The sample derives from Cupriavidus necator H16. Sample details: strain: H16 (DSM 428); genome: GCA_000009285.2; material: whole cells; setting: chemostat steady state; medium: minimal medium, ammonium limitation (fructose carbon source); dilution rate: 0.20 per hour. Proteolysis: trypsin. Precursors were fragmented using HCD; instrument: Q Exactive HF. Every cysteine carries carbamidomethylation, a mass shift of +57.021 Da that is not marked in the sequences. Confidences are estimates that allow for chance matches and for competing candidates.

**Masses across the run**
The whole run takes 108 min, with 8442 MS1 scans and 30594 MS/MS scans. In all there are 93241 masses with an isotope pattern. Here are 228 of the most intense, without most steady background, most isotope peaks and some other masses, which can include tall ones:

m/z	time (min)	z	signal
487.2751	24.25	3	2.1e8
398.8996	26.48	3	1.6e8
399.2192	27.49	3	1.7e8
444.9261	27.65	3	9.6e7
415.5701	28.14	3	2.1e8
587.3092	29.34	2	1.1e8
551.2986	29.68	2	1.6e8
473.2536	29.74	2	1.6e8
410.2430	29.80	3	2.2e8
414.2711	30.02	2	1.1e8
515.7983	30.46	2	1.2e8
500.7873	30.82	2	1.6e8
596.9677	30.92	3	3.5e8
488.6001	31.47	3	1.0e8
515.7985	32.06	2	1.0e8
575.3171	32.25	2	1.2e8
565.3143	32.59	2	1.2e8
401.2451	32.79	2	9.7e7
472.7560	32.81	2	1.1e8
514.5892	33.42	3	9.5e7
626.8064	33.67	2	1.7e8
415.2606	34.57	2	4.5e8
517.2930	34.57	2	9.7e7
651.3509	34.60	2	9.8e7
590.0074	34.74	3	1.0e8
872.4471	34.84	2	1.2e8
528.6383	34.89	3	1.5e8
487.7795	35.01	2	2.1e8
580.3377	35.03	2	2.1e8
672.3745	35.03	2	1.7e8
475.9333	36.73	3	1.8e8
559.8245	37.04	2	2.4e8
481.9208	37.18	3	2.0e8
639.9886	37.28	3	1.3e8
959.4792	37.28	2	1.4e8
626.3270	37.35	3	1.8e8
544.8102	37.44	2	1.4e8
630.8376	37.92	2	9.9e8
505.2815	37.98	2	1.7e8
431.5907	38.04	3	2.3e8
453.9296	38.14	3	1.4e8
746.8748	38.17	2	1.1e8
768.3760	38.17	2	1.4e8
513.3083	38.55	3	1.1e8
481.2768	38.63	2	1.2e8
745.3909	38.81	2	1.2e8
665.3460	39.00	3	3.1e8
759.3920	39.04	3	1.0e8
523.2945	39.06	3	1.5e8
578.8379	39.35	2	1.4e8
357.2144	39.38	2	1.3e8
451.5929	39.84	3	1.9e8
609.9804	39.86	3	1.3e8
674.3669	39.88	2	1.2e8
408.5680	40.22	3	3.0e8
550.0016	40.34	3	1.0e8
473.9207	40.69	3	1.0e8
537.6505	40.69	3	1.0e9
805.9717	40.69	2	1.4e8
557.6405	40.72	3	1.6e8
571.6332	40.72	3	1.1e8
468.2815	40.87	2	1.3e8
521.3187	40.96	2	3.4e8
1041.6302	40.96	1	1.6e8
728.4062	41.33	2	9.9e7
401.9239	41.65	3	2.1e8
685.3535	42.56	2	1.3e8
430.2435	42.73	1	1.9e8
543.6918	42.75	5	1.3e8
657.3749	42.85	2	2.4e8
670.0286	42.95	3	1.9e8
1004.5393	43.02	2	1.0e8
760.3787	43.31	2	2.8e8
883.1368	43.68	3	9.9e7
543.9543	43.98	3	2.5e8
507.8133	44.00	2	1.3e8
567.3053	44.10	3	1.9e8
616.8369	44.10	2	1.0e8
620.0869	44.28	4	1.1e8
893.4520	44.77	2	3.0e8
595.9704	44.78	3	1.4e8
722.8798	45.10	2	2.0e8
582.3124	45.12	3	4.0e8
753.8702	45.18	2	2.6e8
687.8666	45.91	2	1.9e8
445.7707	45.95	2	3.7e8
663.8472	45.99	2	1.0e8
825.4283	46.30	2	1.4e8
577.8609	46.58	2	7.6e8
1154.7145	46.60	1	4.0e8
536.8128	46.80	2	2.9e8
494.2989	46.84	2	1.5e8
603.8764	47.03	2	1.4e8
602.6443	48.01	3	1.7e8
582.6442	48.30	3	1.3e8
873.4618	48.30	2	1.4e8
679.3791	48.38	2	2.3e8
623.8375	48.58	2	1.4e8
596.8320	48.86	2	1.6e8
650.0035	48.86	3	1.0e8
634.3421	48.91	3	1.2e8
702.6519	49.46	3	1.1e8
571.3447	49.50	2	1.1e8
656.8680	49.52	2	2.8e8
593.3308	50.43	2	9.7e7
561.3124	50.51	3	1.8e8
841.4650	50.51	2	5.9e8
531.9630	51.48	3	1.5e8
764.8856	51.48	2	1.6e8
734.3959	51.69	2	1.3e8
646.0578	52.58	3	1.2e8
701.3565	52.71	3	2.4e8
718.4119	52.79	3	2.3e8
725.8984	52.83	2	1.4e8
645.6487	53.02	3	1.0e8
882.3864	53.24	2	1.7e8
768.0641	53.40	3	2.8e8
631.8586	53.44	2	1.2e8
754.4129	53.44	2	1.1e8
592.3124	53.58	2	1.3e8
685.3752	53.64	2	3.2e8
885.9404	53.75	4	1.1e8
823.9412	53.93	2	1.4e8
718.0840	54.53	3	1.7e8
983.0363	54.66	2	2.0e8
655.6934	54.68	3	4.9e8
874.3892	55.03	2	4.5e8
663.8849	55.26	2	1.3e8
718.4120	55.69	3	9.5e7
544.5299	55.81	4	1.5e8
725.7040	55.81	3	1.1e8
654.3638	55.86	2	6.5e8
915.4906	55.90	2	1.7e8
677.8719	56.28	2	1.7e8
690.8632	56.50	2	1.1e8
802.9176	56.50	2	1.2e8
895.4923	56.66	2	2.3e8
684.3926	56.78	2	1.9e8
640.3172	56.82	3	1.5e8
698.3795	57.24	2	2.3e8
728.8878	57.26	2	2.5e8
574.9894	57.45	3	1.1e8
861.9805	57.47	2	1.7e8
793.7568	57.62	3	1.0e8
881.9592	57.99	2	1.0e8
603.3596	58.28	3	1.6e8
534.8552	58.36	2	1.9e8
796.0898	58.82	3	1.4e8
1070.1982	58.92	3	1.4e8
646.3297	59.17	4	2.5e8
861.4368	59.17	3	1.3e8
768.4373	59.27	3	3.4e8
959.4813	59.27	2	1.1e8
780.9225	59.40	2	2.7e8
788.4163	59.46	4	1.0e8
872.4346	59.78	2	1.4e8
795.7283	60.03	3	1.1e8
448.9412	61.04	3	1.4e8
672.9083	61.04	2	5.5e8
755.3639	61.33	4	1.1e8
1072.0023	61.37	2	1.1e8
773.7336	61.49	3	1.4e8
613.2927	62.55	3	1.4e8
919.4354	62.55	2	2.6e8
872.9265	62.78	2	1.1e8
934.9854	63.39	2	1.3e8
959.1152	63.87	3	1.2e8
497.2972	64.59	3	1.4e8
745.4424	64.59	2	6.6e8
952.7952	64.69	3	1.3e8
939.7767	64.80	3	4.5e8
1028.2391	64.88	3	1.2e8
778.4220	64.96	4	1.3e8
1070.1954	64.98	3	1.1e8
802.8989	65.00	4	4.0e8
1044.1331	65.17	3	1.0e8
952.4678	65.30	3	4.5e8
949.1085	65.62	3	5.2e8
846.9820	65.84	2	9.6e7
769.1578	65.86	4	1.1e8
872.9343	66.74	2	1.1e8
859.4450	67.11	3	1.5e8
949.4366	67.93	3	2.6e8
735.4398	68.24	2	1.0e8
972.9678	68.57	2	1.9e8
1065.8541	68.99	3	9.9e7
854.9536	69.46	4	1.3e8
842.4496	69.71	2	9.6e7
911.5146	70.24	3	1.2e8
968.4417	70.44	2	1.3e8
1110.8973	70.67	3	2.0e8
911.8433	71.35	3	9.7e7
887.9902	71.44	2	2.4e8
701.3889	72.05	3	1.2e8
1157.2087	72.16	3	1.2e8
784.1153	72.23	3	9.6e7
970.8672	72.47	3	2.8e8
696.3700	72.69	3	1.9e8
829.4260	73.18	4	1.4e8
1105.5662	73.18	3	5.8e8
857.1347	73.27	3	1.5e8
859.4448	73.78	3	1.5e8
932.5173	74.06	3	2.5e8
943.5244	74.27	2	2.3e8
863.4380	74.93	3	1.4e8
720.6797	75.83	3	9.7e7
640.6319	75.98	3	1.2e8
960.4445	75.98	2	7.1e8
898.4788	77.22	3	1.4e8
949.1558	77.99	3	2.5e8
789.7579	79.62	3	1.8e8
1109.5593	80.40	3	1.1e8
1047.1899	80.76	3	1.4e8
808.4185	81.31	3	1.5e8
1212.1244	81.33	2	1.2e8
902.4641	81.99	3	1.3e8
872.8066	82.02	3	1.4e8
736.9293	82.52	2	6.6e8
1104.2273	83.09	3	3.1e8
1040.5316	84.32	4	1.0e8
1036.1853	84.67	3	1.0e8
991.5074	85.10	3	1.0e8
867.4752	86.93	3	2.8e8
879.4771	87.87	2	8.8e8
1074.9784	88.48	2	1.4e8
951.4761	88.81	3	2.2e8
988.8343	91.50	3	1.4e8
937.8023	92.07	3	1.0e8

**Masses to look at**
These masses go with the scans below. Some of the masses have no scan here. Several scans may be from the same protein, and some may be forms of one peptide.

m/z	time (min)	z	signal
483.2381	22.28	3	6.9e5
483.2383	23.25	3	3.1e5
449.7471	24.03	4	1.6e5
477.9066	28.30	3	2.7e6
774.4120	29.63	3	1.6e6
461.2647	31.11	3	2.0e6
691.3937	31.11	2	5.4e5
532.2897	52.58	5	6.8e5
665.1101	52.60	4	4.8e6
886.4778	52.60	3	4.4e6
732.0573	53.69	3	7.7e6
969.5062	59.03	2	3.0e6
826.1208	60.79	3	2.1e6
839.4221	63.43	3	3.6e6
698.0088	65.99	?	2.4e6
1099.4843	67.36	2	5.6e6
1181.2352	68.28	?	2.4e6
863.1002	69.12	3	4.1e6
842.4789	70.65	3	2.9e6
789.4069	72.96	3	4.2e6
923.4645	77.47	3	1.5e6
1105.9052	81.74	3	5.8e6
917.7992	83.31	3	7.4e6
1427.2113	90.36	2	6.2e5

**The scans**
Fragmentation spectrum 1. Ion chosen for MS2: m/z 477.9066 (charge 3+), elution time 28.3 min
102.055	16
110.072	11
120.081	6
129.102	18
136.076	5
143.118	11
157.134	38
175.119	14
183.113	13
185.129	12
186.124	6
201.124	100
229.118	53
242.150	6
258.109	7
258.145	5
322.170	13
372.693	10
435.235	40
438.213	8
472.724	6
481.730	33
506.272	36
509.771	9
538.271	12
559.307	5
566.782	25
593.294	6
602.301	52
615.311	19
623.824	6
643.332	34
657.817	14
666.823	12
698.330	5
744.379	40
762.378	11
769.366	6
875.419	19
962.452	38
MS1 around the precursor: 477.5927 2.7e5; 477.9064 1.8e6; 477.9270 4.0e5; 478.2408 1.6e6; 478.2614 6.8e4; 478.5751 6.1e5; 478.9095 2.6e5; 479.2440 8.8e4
Candidate peptides: {"VEAGLSMTHAPYR": 0.99}
From: Probable extra-cytoplasmic solute receptor (H16_B1280, Q0K1Q4)
Assignments:
a(2): 201.124
b(2): 229.118
y(11)++: 602.301
y(6): 744.379
y(3): 435.235
y(8): 962.452
y(4): 506.272
y(5): 643.332
y(8)++: 481.730
y(10)++: 566.782
y(7): 875.419
immonium E: 102.055
y(12)-H2O++: 657.817
y(1): 175.119
y(5)++: 322.170
y(9)++: 538.271
y(12)++: 666.823
immonium H: 110.072
y(6)++: 372.693
y(7)++: 438.213
int EAG: 258.109
y(11)-H2O++: 593.294
y(8)-H2O++: 472.724
int AGL: 242.150
int GLS: 258.145
immonium Y: 136.076

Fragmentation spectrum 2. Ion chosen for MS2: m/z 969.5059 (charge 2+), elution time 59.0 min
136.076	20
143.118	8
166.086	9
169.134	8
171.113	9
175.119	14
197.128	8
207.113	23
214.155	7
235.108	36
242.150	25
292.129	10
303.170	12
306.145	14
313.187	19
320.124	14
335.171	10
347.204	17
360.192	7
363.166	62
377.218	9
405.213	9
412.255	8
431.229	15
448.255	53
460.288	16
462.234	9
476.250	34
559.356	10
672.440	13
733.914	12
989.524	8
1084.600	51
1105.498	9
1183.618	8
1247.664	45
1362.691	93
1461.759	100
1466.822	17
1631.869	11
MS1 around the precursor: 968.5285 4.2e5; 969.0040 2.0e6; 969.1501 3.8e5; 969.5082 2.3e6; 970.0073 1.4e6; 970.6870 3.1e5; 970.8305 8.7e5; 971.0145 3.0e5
Candidate peptides: {"AYAGIVDYDPAELVITAR as its M+1 isotope": 0.99}
From: 2-Hydroxy-acid oxidase, FAD-binding subunit (glcE, Q0K750)
Assignments:
y(13): 1461.759
y(12): 1362.691
b(4): 363.166
a(5): 448.255
y(10): 1084.600
y(11): 1247.664
b(2): 235.108
b(5): 476.250
int AGI: 242.150
a(2): 207.113
immonium Y: 136.076
y(3): 347.204
y(4): 460.288
b(3): 306.145
y(1): 175.119
y(6): 672.440
y(15): 1631.869
a(4): 335.171
int YAG: 292.129
y(5): 559.356
int YAGI: 405.213
int GI: 171.113
int GI-CO: 143.118

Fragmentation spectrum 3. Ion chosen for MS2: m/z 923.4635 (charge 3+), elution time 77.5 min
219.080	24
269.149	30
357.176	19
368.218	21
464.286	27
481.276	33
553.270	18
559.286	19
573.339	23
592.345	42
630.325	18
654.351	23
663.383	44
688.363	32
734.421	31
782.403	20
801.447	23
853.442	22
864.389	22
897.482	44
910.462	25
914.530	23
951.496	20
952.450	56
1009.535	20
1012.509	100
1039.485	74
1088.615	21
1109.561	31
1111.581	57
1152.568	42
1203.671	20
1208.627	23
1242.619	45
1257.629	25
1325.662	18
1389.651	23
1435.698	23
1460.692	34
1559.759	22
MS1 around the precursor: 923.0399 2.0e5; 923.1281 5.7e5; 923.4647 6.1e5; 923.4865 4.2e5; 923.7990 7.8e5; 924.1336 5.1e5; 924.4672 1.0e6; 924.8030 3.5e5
Candidate peptides: {"GAAPALSDVAAGQVVAM(+15.99)MVDYAAGAGFIK as its M+1 isotope": 0.95}
From: Probable extra-cytoplasmic solute receptor (H16_B1280, Q0K1Q4)
Assignments:
y(10): 1012.509
y(11): 1111.581
y(12): 1242.619
y(9): 897.482
y(7): 663.383
y(6): 592.345
y(14): 1460.692
b(6): 481.276
y(8): 734.421
b(13): 1109.561
y(4): 464.286
int AM(+15.99): 219.080
y(13): 1389.651
b(14): 1208.627
y(15): 1559.759
b(10): 853.442
b(9): 782.403
int DVAA: 357.176
y(13)-CH4SO: 1325.662

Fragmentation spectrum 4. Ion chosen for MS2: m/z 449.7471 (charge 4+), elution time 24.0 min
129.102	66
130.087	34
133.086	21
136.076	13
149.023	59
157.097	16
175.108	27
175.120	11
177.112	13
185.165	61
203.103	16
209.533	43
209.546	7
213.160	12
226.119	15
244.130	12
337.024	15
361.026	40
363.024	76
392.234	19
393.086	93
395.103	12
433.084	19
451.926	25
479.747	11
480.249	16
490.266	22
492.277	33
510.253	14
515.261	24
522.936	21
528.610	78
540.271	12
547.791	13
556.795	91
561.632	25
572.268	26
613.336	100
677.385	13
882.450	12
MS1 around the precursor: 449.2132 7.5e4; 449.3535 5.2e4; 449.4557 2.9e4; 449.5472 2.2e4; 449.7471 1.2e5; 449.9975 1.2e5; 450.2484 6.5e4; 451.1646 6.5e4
Candidate peptides: {"LVDDKLEAEGVQRPAR": 0.99}
From: Glycolate oxidase iron-sulfur subunit (glcF, Q0K749)
Assignments:
y(11)++: 613.336
y(10)++: 556.795
y(14)+++: 528.610
int GV-CO: 129.102
a(2): 185.165
y(9)++: 492.277
y(12)+++: 451.926
y(15)+++: 561.632
y(13)+++: 490.266
y(7)++: 392.234
int GV: 157.097
y(10)-H2O++: 547.791
y(12)++: 677.385
int DK: 244.130
b(2): 213.160
y(1): 175.120

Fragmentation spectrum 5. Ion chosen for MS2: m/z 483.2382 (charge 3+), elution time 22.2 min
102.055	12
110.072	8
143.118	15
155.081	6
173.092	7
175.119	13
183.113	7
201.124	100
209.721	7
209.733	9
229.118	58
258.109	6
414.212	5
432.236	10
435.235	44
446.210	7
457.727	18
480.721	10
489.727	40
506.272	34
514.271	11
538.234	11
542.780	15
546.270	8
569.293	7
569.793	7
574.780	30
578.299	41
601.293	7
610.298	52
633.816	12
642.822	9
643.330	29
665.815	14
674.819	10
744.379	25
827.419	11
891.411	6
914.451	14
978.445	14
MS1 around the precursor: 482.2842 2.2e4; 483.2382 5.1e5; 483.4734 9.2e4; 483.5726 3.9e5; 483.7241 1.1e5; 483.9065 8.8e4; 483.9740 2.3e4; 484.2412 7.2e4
Compared with scan 1, this peptide measures about 15.99 Da heavier. Shared peaks include scan 1's b(2), y(1), y(3), y(4), y(5) and y(6). Shifted by that mass, divided by the ion's charge: that scan's y(7) to 891.411, y(7)++ to 446.210, y(8) to 978.445, y(8)++ to 489.727, y(9)++ to 546.270.
Candidate peptides: {"VEAGLSM(+15.99)THAPYR": 0.99}
From: Probable extra-cytoplasmic solute receptor (H16_B1280, Q0K1Q4)
Assignments:
a(2): 201.124
b(2): 229.118
y(11)++: 610.298
y(3): 435.235
y(11)-CH4SO++: 578.299
y(8)++: 489.727
y(4): 506.272
y(10)++: 574.780
y(5): 643.330
y(6): 744.379
y(8)-CH4SO++: 457.727
y(10)-CH4SO++: 542.780
y(8)-CH4SO: 914.451
y(12)-H2O++: 665.815
y(8): 978.445
y(1): 175.119
immonium E: 102.055
y(7)-CH4SO: 827.419
y(9)-CH4SO++: 514.271
y(12)++: 674.819
y(8)-H2O++: 480.721
y(12)-CH4SO++: 642.822
y(9)++: 546.270
immonium H: 110.072
y(11)-H2O++: 601.293
y(7)++: 446.210
y(7): 891.411
int EAG: 258.109
y(7)-CH4SO++: 414.212

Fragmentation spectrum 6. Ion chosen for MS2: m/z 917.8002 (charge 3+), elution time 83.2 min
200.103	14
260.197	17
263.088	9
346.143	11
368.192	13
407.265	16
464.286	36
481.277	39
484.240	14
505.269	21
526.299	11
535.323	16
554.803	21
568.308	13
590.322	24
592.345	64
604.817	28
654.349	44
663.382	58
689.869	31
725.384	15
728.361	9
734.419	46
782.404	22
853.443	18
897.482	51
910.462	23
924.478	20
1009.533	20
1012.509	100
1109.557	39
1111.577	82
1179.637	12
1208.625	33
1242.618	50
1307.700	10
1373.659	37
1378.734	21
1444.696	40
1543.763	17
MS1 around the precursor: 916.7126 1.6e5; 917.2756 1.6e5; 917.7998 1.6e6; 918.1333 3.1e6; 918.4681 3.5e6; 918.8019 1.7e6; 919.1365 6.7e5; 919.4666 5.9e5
Candidate peptides: {"GAAPALSDVAAGQVVAMMVDYAAGAGFIK": 0.99}
From: Probable extra-cytoplasmic solute receptor (H16_B1280, Q0K1Q4)
Assignments:
y(10): 1012.509
y(11): 1111.577
y(6): 592.345
y(7): 663.382
y(9): 897.482
y(12): 1242.618
y(8): 734.419
y(14): 1444.696
b(6): 481.277
b(13): 1109.557
y(13): 1373.659
y(4): 464.286
b(14): 1208.625
b(9): 782.404
b(16): 1378.734
b(11): 924.478
b(10): 853.443
y(2): 260.197
y(15): 1543.763
y(3): 407.265
y(5): 535.323
b(3): 200.103
int PALSD: 484.240
b(5): 368.192
b(7): 568.308
int MVD: 346.143
b(15): 1307.700
int MM: 263.088

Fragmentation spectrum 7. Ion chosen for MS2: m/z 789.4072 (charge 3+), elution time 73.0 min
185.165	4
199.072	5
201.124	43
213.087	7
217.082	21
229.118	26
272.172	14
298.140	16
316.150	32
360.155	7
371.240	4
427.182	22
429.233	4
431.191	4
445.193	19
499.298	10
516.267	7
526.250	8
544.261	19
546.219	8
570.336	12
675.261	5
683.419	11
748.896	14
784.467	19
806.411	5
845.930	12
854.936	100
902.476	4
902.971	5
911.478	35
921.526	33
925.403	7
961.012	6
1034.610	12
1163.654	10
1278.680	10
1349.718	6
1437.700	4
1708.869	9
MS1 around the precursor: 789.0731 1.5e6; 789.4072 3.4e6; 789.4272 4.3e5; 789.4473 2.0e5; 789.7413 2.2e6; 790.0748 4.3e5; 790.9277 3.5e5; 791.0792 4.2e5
Candidate peptides: {"DLSEVLPDFADELHTLAGAVPR as its M+1 isotope": 0.99}
From: Glycolate oxidase iron-sulfur subunit (glcF, Q0K749)
Assignments:
y(16)++: 854.936
a(2): 201.124
y(17)++: 911.478
y(9): 921.526
b(3): 316.150
b(2): 229.118
b(4)-H2O: 427.182
int SE: 217.082
y(8): 784.467
b(4): 445.193
b(5): 544.261
b(3)-H2O: 298.140
y(14)++: 748.896
y(2): 272.172
y(6): 570.336
y(10): 1034.610
y(16)-H2O++: 845.930
y(7): 683.419
y(12): 1278.680
y(5): 499.298
y(11): 1163.654
y(16): 1708.869
int PDFAD: 546.219
b(5)-H2O: 526.250
int PD: 213.087
int PDF: 360.155
a(5): 516.267
y(18)++: 961.012
y(13): 1349.718
y(15)++: 806.411
int SE-H2O: 199.072
int PDFADE: 675.261
y(17)-NH3++: 902.971
y(17)-H2O++: 902.476
y(3): 371.240
int LSEV: 429.233
int PDFA: 431.191

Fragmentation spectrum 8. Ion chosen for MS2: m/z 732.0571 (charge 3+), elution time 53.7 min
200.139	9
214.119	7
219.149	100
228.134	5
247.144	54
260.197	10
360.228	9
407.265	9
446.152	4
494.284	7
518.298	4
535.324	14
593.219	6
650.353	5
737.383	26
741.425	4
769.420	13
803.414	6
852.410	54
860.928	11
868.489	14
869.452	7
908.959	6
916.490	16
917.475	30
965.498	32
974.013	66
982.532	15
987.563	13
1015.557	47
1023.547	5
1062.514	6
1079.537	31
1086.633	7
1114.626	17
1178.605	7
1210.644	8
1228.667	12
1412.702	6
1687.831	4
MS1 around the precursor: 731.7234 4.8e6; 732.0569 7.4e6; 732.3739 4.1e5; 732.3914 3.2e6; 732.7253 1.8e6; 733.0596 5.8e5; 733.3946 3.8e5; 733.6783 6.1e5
Candidate peptides: {"FVILDRDGVVNLDSDQFIK as its M+1 isotope": 0.99}
From: D,D-heptose 1,7-bisphosphate phosphatase (gmhB, Q0KEA1)
Assignments:
a(2): 219.149
y(17)++: 974.013
b(2): 247.144
y(7): 852.410
b(9): 1015.557
y(8): 965.498
y(9): 1079.537
y(16)++: 917.475
y(6): 737.383
b(10): 1114.626
b(8): 916.490
y(4): 535.324
a(9): 987.563
b(11): 1228.667
y(15)++: 860.928
y(2): 260.197
int NL-CO: 200.139
y(3): 407.265
b(3): 360.228
y(10): 1178.605
int VN: 214.119
a(10): 1086.633
y(16)-NH3++: 908.959
y(14)++: 803.414
y(9)-NH3: 1062.514
y(18)++: 1023.547
int NL: 228.134
y(5): 650.353
y(4)-NH3: 518.298
int DSDQ: 446.152

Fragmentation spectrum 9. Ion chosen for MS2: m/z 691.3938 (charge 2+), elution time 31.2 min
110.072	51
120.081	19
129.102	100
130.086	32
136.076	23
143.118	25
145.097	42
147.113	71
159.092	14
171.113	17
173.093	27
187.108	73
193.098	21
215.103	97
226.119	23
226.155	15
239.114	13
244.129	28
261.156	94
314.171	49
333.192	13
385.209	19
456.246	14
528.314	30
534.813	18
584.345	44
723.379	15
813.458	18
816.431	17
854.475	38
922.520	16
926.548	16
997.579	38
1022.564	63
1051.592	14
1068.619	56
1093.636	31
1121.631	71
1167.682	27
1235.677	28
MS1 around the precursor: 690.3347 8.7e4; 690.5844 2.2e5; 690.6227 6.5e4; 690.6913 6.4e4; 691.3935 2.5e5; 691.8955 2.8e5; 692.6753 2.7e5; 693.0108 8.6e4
Candidate peptides: {"DVVAAIREPAVNK": 0.99}
From: Probable extra-cytoplasmic solute receptor (H16_B1280, Q0K1Q4)
Assignments:
y(1)-H2O: 129.102
b(2): 215.103
y(2): 261.156
a(2): 187.108
y(1): 147.113
b(11): 1121.631
b(10): 1022.564
y(10): 1068.619
b(3): 314.171
y(11)++: 584.345
b(8): 854.475
y(9): 997.579
y(1)-NH3: 130.086
a(11): 1093.636
y(5): 528.314
b(12): 1235.677
y(2)-NH3: 244.129
y(11): 1167.682
int VA-CO: 143.118
b(4): 385.209
y(10)++: 534.813
y(7): 813.458
int VA: 171.113
y(8): 926.548
y(10)-NH3: 1051.592
b(5): 456.246

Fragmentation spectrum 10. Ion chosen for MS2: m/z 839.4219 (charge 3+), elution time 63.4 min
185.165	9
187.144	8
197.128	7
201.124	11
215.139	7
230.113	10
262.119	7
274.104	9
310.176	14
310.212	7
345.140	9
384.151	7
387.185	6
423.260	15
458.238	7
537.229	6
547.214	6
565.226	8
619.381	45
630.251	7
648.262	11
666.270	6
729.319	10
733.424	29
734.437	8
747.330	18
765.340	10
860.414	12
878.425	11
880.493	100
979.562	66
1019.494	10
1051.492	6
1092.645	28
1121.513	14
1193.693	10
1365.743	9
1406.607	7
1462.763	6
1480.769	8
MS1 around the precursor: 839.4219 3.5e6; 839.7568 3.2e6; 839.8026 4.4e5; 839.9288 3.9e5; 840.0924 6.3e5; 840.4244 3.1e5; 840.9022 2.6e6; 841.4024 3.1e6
Candidate peptides: {"SAADGYTVLSADN(+0.98)GTLVFNPVLYK": 0.98}
From: Probable extra-cytoplasmic solute receptor (H16_B1280, Q0K1Q4)
Assignments:
y(7): 880.493
y(8): 979.562
y(5): 619.381
y(6): 733.424
y(9): 1092.645
b(8)-H2O: 747.330
y(3): 423.260
y(2): 310.176
b(9)-H2O: 860.414
b(7)-H2O: 648.262
int TV: 201.124
b(9): 878.425
b(3): 230.113
b(8): 765.340
y(10): 1193.693
int SAD: 274.104
b(4): 345.140
y(12): 1365.743
b(6): 565.226
y(13): 1480.769
int TL-CO: 187.144
int TL: 215.139
b(15)-H2O: 1406.607
int PV: 197.128
int VFNP: 458.238
int FN: 262.119
int PVL: 310.212
b(5)-H2O: 384.151
a(6): 537.229
int LSAD: 387.185
y(13)-H2O: 1462.763
b(6)-H2O: 547.214
b(7): 666.270

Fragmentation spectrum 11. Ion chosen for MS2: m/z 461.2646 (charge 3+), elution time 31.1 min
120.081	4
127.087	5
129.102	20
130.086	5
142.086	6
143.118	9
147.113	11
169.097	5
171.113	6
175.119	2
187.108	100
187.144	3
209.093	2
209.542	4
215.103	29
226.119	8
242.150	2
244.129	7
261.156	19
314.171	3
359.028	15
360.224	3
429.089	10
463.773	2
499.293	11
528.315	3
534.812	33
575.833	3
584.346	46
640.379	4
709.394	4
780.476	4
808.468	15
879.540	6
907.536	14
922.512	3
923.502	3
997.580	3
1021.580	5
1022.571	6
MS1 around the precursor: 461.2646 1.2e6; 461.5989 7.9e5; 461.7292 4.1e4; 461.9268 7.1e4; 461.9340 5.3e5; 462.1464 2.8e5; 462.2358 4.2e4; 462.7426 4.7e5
The same neutral mass as scan 9, in a different charge state and at about the same time. Recurring here: scan 9's b(3), b(10), y(1), y(2), y(5), y(9), y(10)++ and y(11)++.
Candidate peptides: {"DVVAAIREPAVNK": 0.99}
From: Probable extra-cytoplasmic solute receptor (H16_B1280, Q0K1Q4)
Assignments:
a(2): 187.108
y(11)++: 584.346
y(10)++: 534.812
b(2): 215.103
y(1)-H2O: 129.102
y(2): 261.156
y(1): 147.113
y(9)++: 499.293
int VA-CO: 143.118
y(2)-NH3: 244.129
int VA: 171.113
b(10): 1022.571
int PA: 169.097
y(1)-NH3: 130.086
b(3): 314.171
y(5): 528.315
y(9): 997.580
y(11)-NH3++: 575.833
y(3): 360.224
y(8)++: 463.773
int VAA: 242.150

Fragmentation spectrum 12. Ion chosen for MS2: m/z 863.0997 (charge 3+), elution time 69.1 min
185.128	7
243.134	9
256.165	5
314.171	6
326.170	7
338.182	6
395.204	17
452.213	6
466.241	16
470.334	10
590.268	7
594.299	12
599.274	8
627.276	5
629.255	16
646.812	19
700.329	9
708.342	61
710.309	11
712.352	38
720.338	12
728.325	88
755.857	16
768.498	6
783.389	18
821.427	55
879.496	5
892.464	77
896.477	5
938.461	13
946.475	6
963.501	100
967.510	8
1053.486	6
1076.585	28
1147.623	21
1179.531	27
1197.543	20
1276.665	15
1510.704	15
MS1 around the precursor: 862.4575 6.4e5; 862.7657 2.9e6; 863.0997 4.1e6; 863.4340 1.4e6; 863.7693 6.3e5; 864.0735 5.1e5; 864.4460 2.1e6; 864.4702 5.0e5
Candidate peptides: {"TPDEWVPIDGSLEAIAALNQAGYR as its M+1 isotope": 0.95}
From: D,D-heptose 1,7-bisphosphate phosphatase (gmhB, Q0KEA1)
Assignments:
y(9): 963.501
b(6): 728.325
y(8): 892.464
y(6): 708.342
y(7): 821.427
y(10): 1076.585
b(11)-H2O: 1179.531
y(11): 1147.623
b(11): 1197.543
y(3): 395.204
y(4): 466.241
b(5): 629.255
y(12): 1276.665
b(14): 1510.704
b(8): 938.461
y(5): 594.299
b(6)-H2O: 710.309
int LE: 243.134
a(6): 700.329
int PID: 326.170
int AI: 185.128
y(9)-NH3: 946.475
b(9): 1053.486
y(2): 338.182
int LEA: 314.171
int AIA: 256.165
int PDEWV: 627.276

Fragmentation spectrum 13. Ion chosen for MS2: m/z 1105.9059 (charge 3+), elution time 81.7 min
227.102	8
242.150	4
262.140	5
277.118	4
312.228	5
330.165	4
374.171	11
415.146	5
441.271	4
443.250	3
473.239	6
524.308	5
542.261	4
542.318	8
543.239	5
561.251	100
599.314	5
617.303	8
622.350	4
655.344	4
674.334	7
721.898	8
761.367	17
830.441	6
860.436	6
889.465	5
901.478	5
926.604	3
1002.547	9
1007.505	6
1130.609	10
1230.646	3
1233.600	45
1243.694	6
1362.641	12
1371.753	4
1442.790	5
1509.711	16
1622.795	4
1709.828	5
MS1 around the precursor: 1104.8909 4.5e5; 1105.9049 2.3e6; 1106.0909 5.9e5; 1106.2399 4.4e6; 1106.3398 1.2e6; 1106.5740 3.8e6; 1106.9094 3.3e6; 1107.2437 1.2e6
Candidate peptides: none found

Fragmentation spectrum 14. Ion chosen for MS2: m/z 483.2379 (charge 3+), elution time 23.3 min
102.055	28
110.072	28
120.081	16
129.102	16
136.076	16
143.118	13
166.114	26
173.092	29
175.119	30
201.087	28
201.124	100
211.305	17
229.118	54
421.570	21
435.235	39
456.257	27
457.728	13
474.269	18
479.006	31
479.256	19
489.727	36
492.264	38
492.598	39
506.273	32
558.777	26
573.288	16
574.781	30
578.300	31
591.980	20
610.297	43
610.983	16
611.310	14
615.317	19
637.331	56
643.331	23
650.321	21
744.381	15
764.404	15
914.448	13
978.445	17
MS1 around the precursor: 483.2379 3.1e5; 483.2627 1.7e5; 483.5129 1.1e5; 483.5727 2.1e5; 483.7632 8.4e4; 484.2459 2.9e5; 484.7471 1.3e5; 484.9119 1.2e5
Same precursor as scan 5. Shared peaks include scan 5's y(3), y(4), y(5), y(6), y(8), y(8)++, y(10)++ and y(11)++.
Candidate peptides: {"VEAGLSM(+15.99)THAPYR": 0.99}
From: Probable extra-cytoplasmic solute receptor (H16_B1280, Q0K1Q4)
Assignments:
a(2): 201.124
b(2): 229.118
y(11)++: 610.297
y(3): 435.235
y(8)++: 489.727
y(4): 506.273
y(11)-CH4SO++: 578.300
y(1): 175.119
y(10)++: 574.781
int EA-CO: 173.092
int EA: 201.087
immonium H: 110.072
immonium E: 102.055
y(5): 643.331
y(8): 978.445
immonium Y: 136.076
y(6): 744.381
y(8)-CH4SO++: 457.728
y(8)-CH4SO: 914.448

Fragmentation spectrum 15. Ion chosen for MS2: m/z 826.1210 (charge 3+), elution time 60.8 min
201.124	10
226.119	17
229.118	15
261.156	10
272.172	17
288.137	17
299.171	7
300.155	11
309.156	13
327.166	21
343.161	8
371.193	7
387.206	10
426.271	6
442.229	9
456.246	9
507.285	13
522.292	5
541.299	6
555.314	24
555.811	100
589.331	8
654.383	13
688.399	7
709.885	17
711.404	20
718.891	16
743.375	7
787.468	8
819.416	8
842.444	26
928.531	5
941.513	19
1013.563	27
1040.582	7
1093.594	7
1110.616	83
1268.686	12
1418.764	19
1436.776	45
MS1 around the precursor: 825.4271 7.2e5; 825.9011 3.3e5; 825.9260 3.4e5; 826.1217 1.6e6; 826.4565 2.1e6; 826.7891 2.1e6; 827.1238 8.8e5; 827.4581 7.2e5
Candidate peptides: {"VEAAALVGMVVPAGTPPEVVNTLNK": 0.99}
From: Probable extra-cytoplasmic solute receptor (H16_B1280, Q0K1Q4)
Assignments:
y(10)++: 555.811
y(10): 1110.616
y(14): 1436.776
y(9): 1013.563
b(9): 842.444
b(6): 555.314
int PAGT: 327.166
b(8): 711.404
b(10): 941.513
y(14)-H2O: 1418.764
int PAG: 226.119
int VGM: 288.137
y(14)-H2O++: 709.885
y(14)++: 718.891
b(2): 229.118
y(9)++: 507.285
b(7): 654.383
y(12): 1268.686
b(3): 300.155
a(2): 201.124
int VGMV: 387.206
y(2): 261.156
b(5): 442.229
int EAAA: 343.161
y(5): 589.331
y(7): 787.468
b(4): 371.193
y(10)-NH3: 1093.594
y(6): 688.399
b(11): 1040.582
int PPEVV: 522.292

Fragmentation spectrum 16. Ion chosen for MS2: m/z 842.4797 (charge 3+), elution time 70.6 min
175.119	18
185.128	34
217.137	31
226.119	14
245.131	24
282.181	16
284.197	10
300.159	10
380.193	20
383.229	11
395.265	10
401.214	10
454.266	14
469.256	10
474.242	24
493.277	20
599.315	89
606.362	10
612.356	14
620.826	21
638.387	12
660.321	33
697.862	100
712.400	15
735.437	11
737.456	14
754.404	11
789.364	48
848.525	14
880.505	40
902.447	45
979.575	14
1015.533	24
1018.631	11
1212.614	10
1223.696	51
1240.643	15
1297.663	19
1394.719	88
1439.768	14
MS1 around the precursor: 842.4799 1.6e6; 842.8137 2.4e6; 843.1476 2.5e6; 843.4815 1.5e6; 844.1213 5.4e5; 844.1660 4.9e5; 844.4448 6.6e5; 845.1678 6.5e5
Candidate peptides: {"LAVPTIAAPLALPGPQLIEWGGGQR": 0.99}
From: 2-Hydroxy-acid oxidase, FAD-binding subunit (glcE, Q0K750)
Assignments:
y(13)++: 697.862
y(13): 1394.719
y(7): 789.364
y(8): 902.447
b(2): 185.128
y(6): 660.321
y(5): 474.242
y(9): 1015.533
y(11)++: 620.826
int PGPQ: 380.193
int PGPQL: 493.277
y(12): 1297.663
y(1): 175.119
int APL: 282.181
y(11): 1240.643
int PQ: 226.119
int PTIAA: 454.266
b(8): 737.456
b(11): 1018.631
y(14)++: 754.404
int PTIA: 383.229
b(3): 284.197
int PGPQLI: 606.362
int PLAL: 395.265

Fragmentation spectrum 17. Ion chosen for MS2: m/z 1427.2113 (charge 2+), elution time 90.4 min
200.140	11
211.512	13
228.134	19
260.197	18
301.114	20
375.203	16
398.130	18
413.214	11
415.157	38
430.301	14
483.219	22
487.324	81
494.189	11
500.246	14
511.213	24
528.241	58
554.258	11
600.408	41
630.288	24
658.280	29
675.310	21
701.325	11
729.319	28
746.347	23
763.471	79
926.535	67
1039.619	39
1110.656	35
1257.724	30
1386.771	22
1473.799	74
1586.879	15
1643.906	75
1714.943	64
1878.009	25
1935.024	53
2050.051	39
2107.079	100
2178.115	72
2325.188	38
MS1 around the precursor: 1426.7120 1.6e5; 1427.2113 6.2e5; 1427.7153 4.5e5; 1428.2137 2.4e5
Candidate peptides: not identified

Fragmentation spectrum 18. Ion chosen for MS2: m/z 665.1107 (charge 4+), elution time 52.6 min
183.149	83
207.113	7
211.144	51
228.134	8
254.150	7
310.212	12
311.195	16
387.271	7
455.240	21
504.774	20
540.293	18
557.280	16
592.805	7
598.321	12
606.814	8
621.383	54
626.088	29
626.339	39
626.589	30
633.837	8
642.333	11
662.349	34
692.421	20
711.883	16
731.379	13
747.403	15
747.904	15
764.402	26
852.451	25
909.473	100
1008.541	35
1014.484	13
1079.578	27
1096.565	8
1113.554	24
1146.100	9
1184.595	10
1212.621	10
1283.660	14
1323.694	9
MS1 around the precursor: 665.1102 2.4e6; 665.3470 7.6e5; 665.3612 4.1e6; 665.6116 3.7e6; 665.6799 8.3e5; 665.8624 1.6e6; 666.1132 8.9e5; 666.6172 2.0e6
Candidate peptides: {"GVPIVGDSLRDLEAGVAVGCAPHLVR": 0.90}
From: D,D-heptose 1,7-bisphosphate phosphatase (gmhB, Q0KEA1)
Assignments:
y(8): 909.473
int PI-CO: 183.149
y(5): 621.383
int PI: 211.144
y(24)++++ iso1: 626.339
y(9): 1008.541
y(24)++++ iso2: 626.589
y(24)++++: 626.088
y(10): 1079.578
y(22)+++: 764.402
y(7): 852.451
y(8)++: 455.240
y(9)++: 504.774
y(6): 692.421
y(10)++: 540.293
y(5)++: 311.195
b(14)++: 711.883
y(21)+++: 731.379
int VPI: 310.212
y(22)++: 1146.100
int AGV: 228.134
y(21)++: 1096.565
y(3): 387.271
b(3): 254.150

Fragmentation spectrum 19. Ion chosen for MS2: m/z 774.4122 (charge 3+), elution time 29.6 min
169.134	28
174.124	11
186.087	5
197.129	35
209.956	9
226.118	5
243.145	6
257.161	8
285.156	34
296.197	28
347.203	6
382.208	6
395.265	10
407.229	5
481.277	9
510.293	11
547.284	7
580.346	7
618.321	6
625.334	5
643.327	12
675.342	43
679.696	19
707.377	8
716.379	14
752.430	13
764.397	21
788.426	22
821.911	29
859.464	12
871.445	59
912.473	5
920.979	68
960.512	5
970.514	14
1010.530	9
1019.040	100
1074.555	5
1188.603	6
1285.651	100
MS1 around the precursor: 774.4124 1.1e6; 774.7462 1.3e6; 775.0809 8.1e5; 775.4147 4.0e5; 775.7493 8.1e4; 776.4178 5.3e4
Candidate peptides: {"VGQPVVVDNKPGGNTAIGAAETAR": 0.99}
From: Probable extra-cytoplasmic solute receptor (H16_B1280, Q0K1Q4)
Assignments:
y(21)++: 1019.040
y(14): 1285.651
y(19)++: 920.979
y(18)++: 871.445
y(7): 675.342
int PV: 197.129
b(3): 285.156
y(17)++: 821.911
int PV-CO: 169.134
int PVV: 296.197
y(8): 788.426
y(16)++: 764.397
y(21)+++: 679.696
y(20)++: 970.514
y(9): 859.464
y(14)++: 643.327
int PVVVD: 510.293
int PVVV: 395.265
b(5): 481.277
y(21)-NH3++: 1010.530
a(3): 257.161
y(15)++: 707.377
b(6): 580.346
y(5): 547.284
y(13): 1188.603
y(6): 618.321
int NK: 243.145
b(4): 382.208
y(3): 347.203
int QP: 226.118
int GQ: 186.087
y(19)-NH3++: 912.473
y(11): 1074.555
y(10): 960.512

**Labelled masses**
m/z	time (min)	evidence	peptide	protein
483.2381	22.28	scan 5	VEAGLSM(+15.99)THAPYR	Probable extra-cytoplasmic solute receptor (Q0K1Q4)
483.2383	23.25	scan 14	VEAGLSM(+15.99)THAPYR	Probable extra-cytoplasmic solute receptor (Q0K1Q4)
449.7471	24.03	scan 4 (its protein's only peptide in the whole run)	LVDDKLEAEGVQRPAR	glcF (rests on one peptide)
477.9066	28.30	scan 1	VEAGLSMTHAPYR	Probable extra-cytoplasmic solute receptor (Q0K1Q4)
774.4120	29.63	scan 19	VGQPVVVDNKPGGNTAIGAAETAR	Probable extra-cytoplasmic solute receptor (Q0K1Q4)
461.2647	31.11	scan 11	DVVAAIREPAVNK	Probable extra-cytoplasmic solute receptor (Q0K1Q4)
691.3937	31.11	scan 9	DVVAAIREPAVNK	Probable extra-cytoplasmic solute receptor (Q0K1Q4)
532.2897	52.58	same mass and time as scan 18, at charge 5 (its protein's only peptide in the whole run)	GVPIVGDSLRDLEAGVAVGCAPHLVR	gmhB (rests on one peptide)
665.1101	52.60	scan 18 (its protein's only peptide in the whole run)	GVPIVGDSLRDLEAGVAVGCAPHLVR	gmhB (rests on one peptide)
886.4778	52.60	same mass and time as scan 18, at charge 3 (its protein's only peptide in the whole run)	GVPIVGDSLRDLEAGVAVGCAPHLVR	gmhB (rests on one peptide)
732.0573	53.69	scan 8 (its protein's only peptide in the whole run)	FVILDRDGVVNLDSDQFIK as its M+1 isotope	gmhB (rests on one peptide)
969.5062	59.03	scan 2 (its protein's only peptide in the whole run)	AYAGIVDYDPAELVITAR as its M+1 isotope	glcE (rests on one peptide)
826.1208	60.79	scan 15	VEAAALVGMVVPAGTPPEVVNTLNK	Probable extra-cytoplasmic solute receptor (Q0K1Q4)
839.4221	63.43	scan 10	SAADGYTVLSADN(+0.98)GTLVFNPVLYK	Probable extra-cytoplasmic solute receptor (Q0K1Q4)
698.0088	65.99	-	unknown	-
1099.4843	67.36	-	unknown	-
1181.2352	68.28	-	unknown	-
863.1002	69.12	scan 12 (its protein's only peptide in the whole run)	TPDEWVPIDGSLEAIAALNQAGYR as its M+1 isotope	gmhB (rests on one peptide)
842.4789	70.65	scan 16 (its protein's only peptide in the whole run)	LAVPTIAAPLALPGPQLIEWGGGQR	glcE (rests on one peptide)
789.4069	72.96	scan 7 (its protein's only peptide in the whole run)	DLSEVLPDFADELHTLAGAVPR as its M+1 isotope	glcF (rests on one peptide)
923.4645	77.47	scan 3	GAAPALSDVAAGQVVAM(+15.99)MVDYAAGAGFIK as its M+1 isotope	Probable extra-cytoplasmic solute receptor (Q0K1Q4)
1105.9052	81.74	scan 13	unknown	-
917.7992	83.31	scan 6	GAAPALSDVAAGQVVAMMVDYAAGAGFIK	Probable extra-cytoplasmic solute receptor (Q0K1Q4)
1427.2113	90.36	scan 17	unknown	-

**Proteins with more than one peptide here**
- Scans 1, 3, 5, 6, 9, 10, 11, 14, 15 and 19: 6 peptides of Probable extra-cytoplasmic solute receptor (H16_B1280, Q0K1Q4). These scans cover residues 62-109, 177-218 and 250-287 of its 328 residues.
- Scans 2 and 16: 2 peptides of 2-Hydroxy-acid oxidase, FAD-binding subunit (glcE, Q0K750). These scans cover residues 46-63 and 270-294 of its 367 residues.
- Scans 4 and 7: 2 peptides of Glycolate oxidase iron-sulfur subunit (glcF, Q0K749). These scans cover residues 101-116 and 288-309 of its 417 residues.
- Scans 8, 12 and 18: 3 peptides of D,D-heptose 1,7-bisphosphate phosphatase (gmhB, Q0KEA1). These scans cover residues 8-50 and 125-150 of its 195 residues.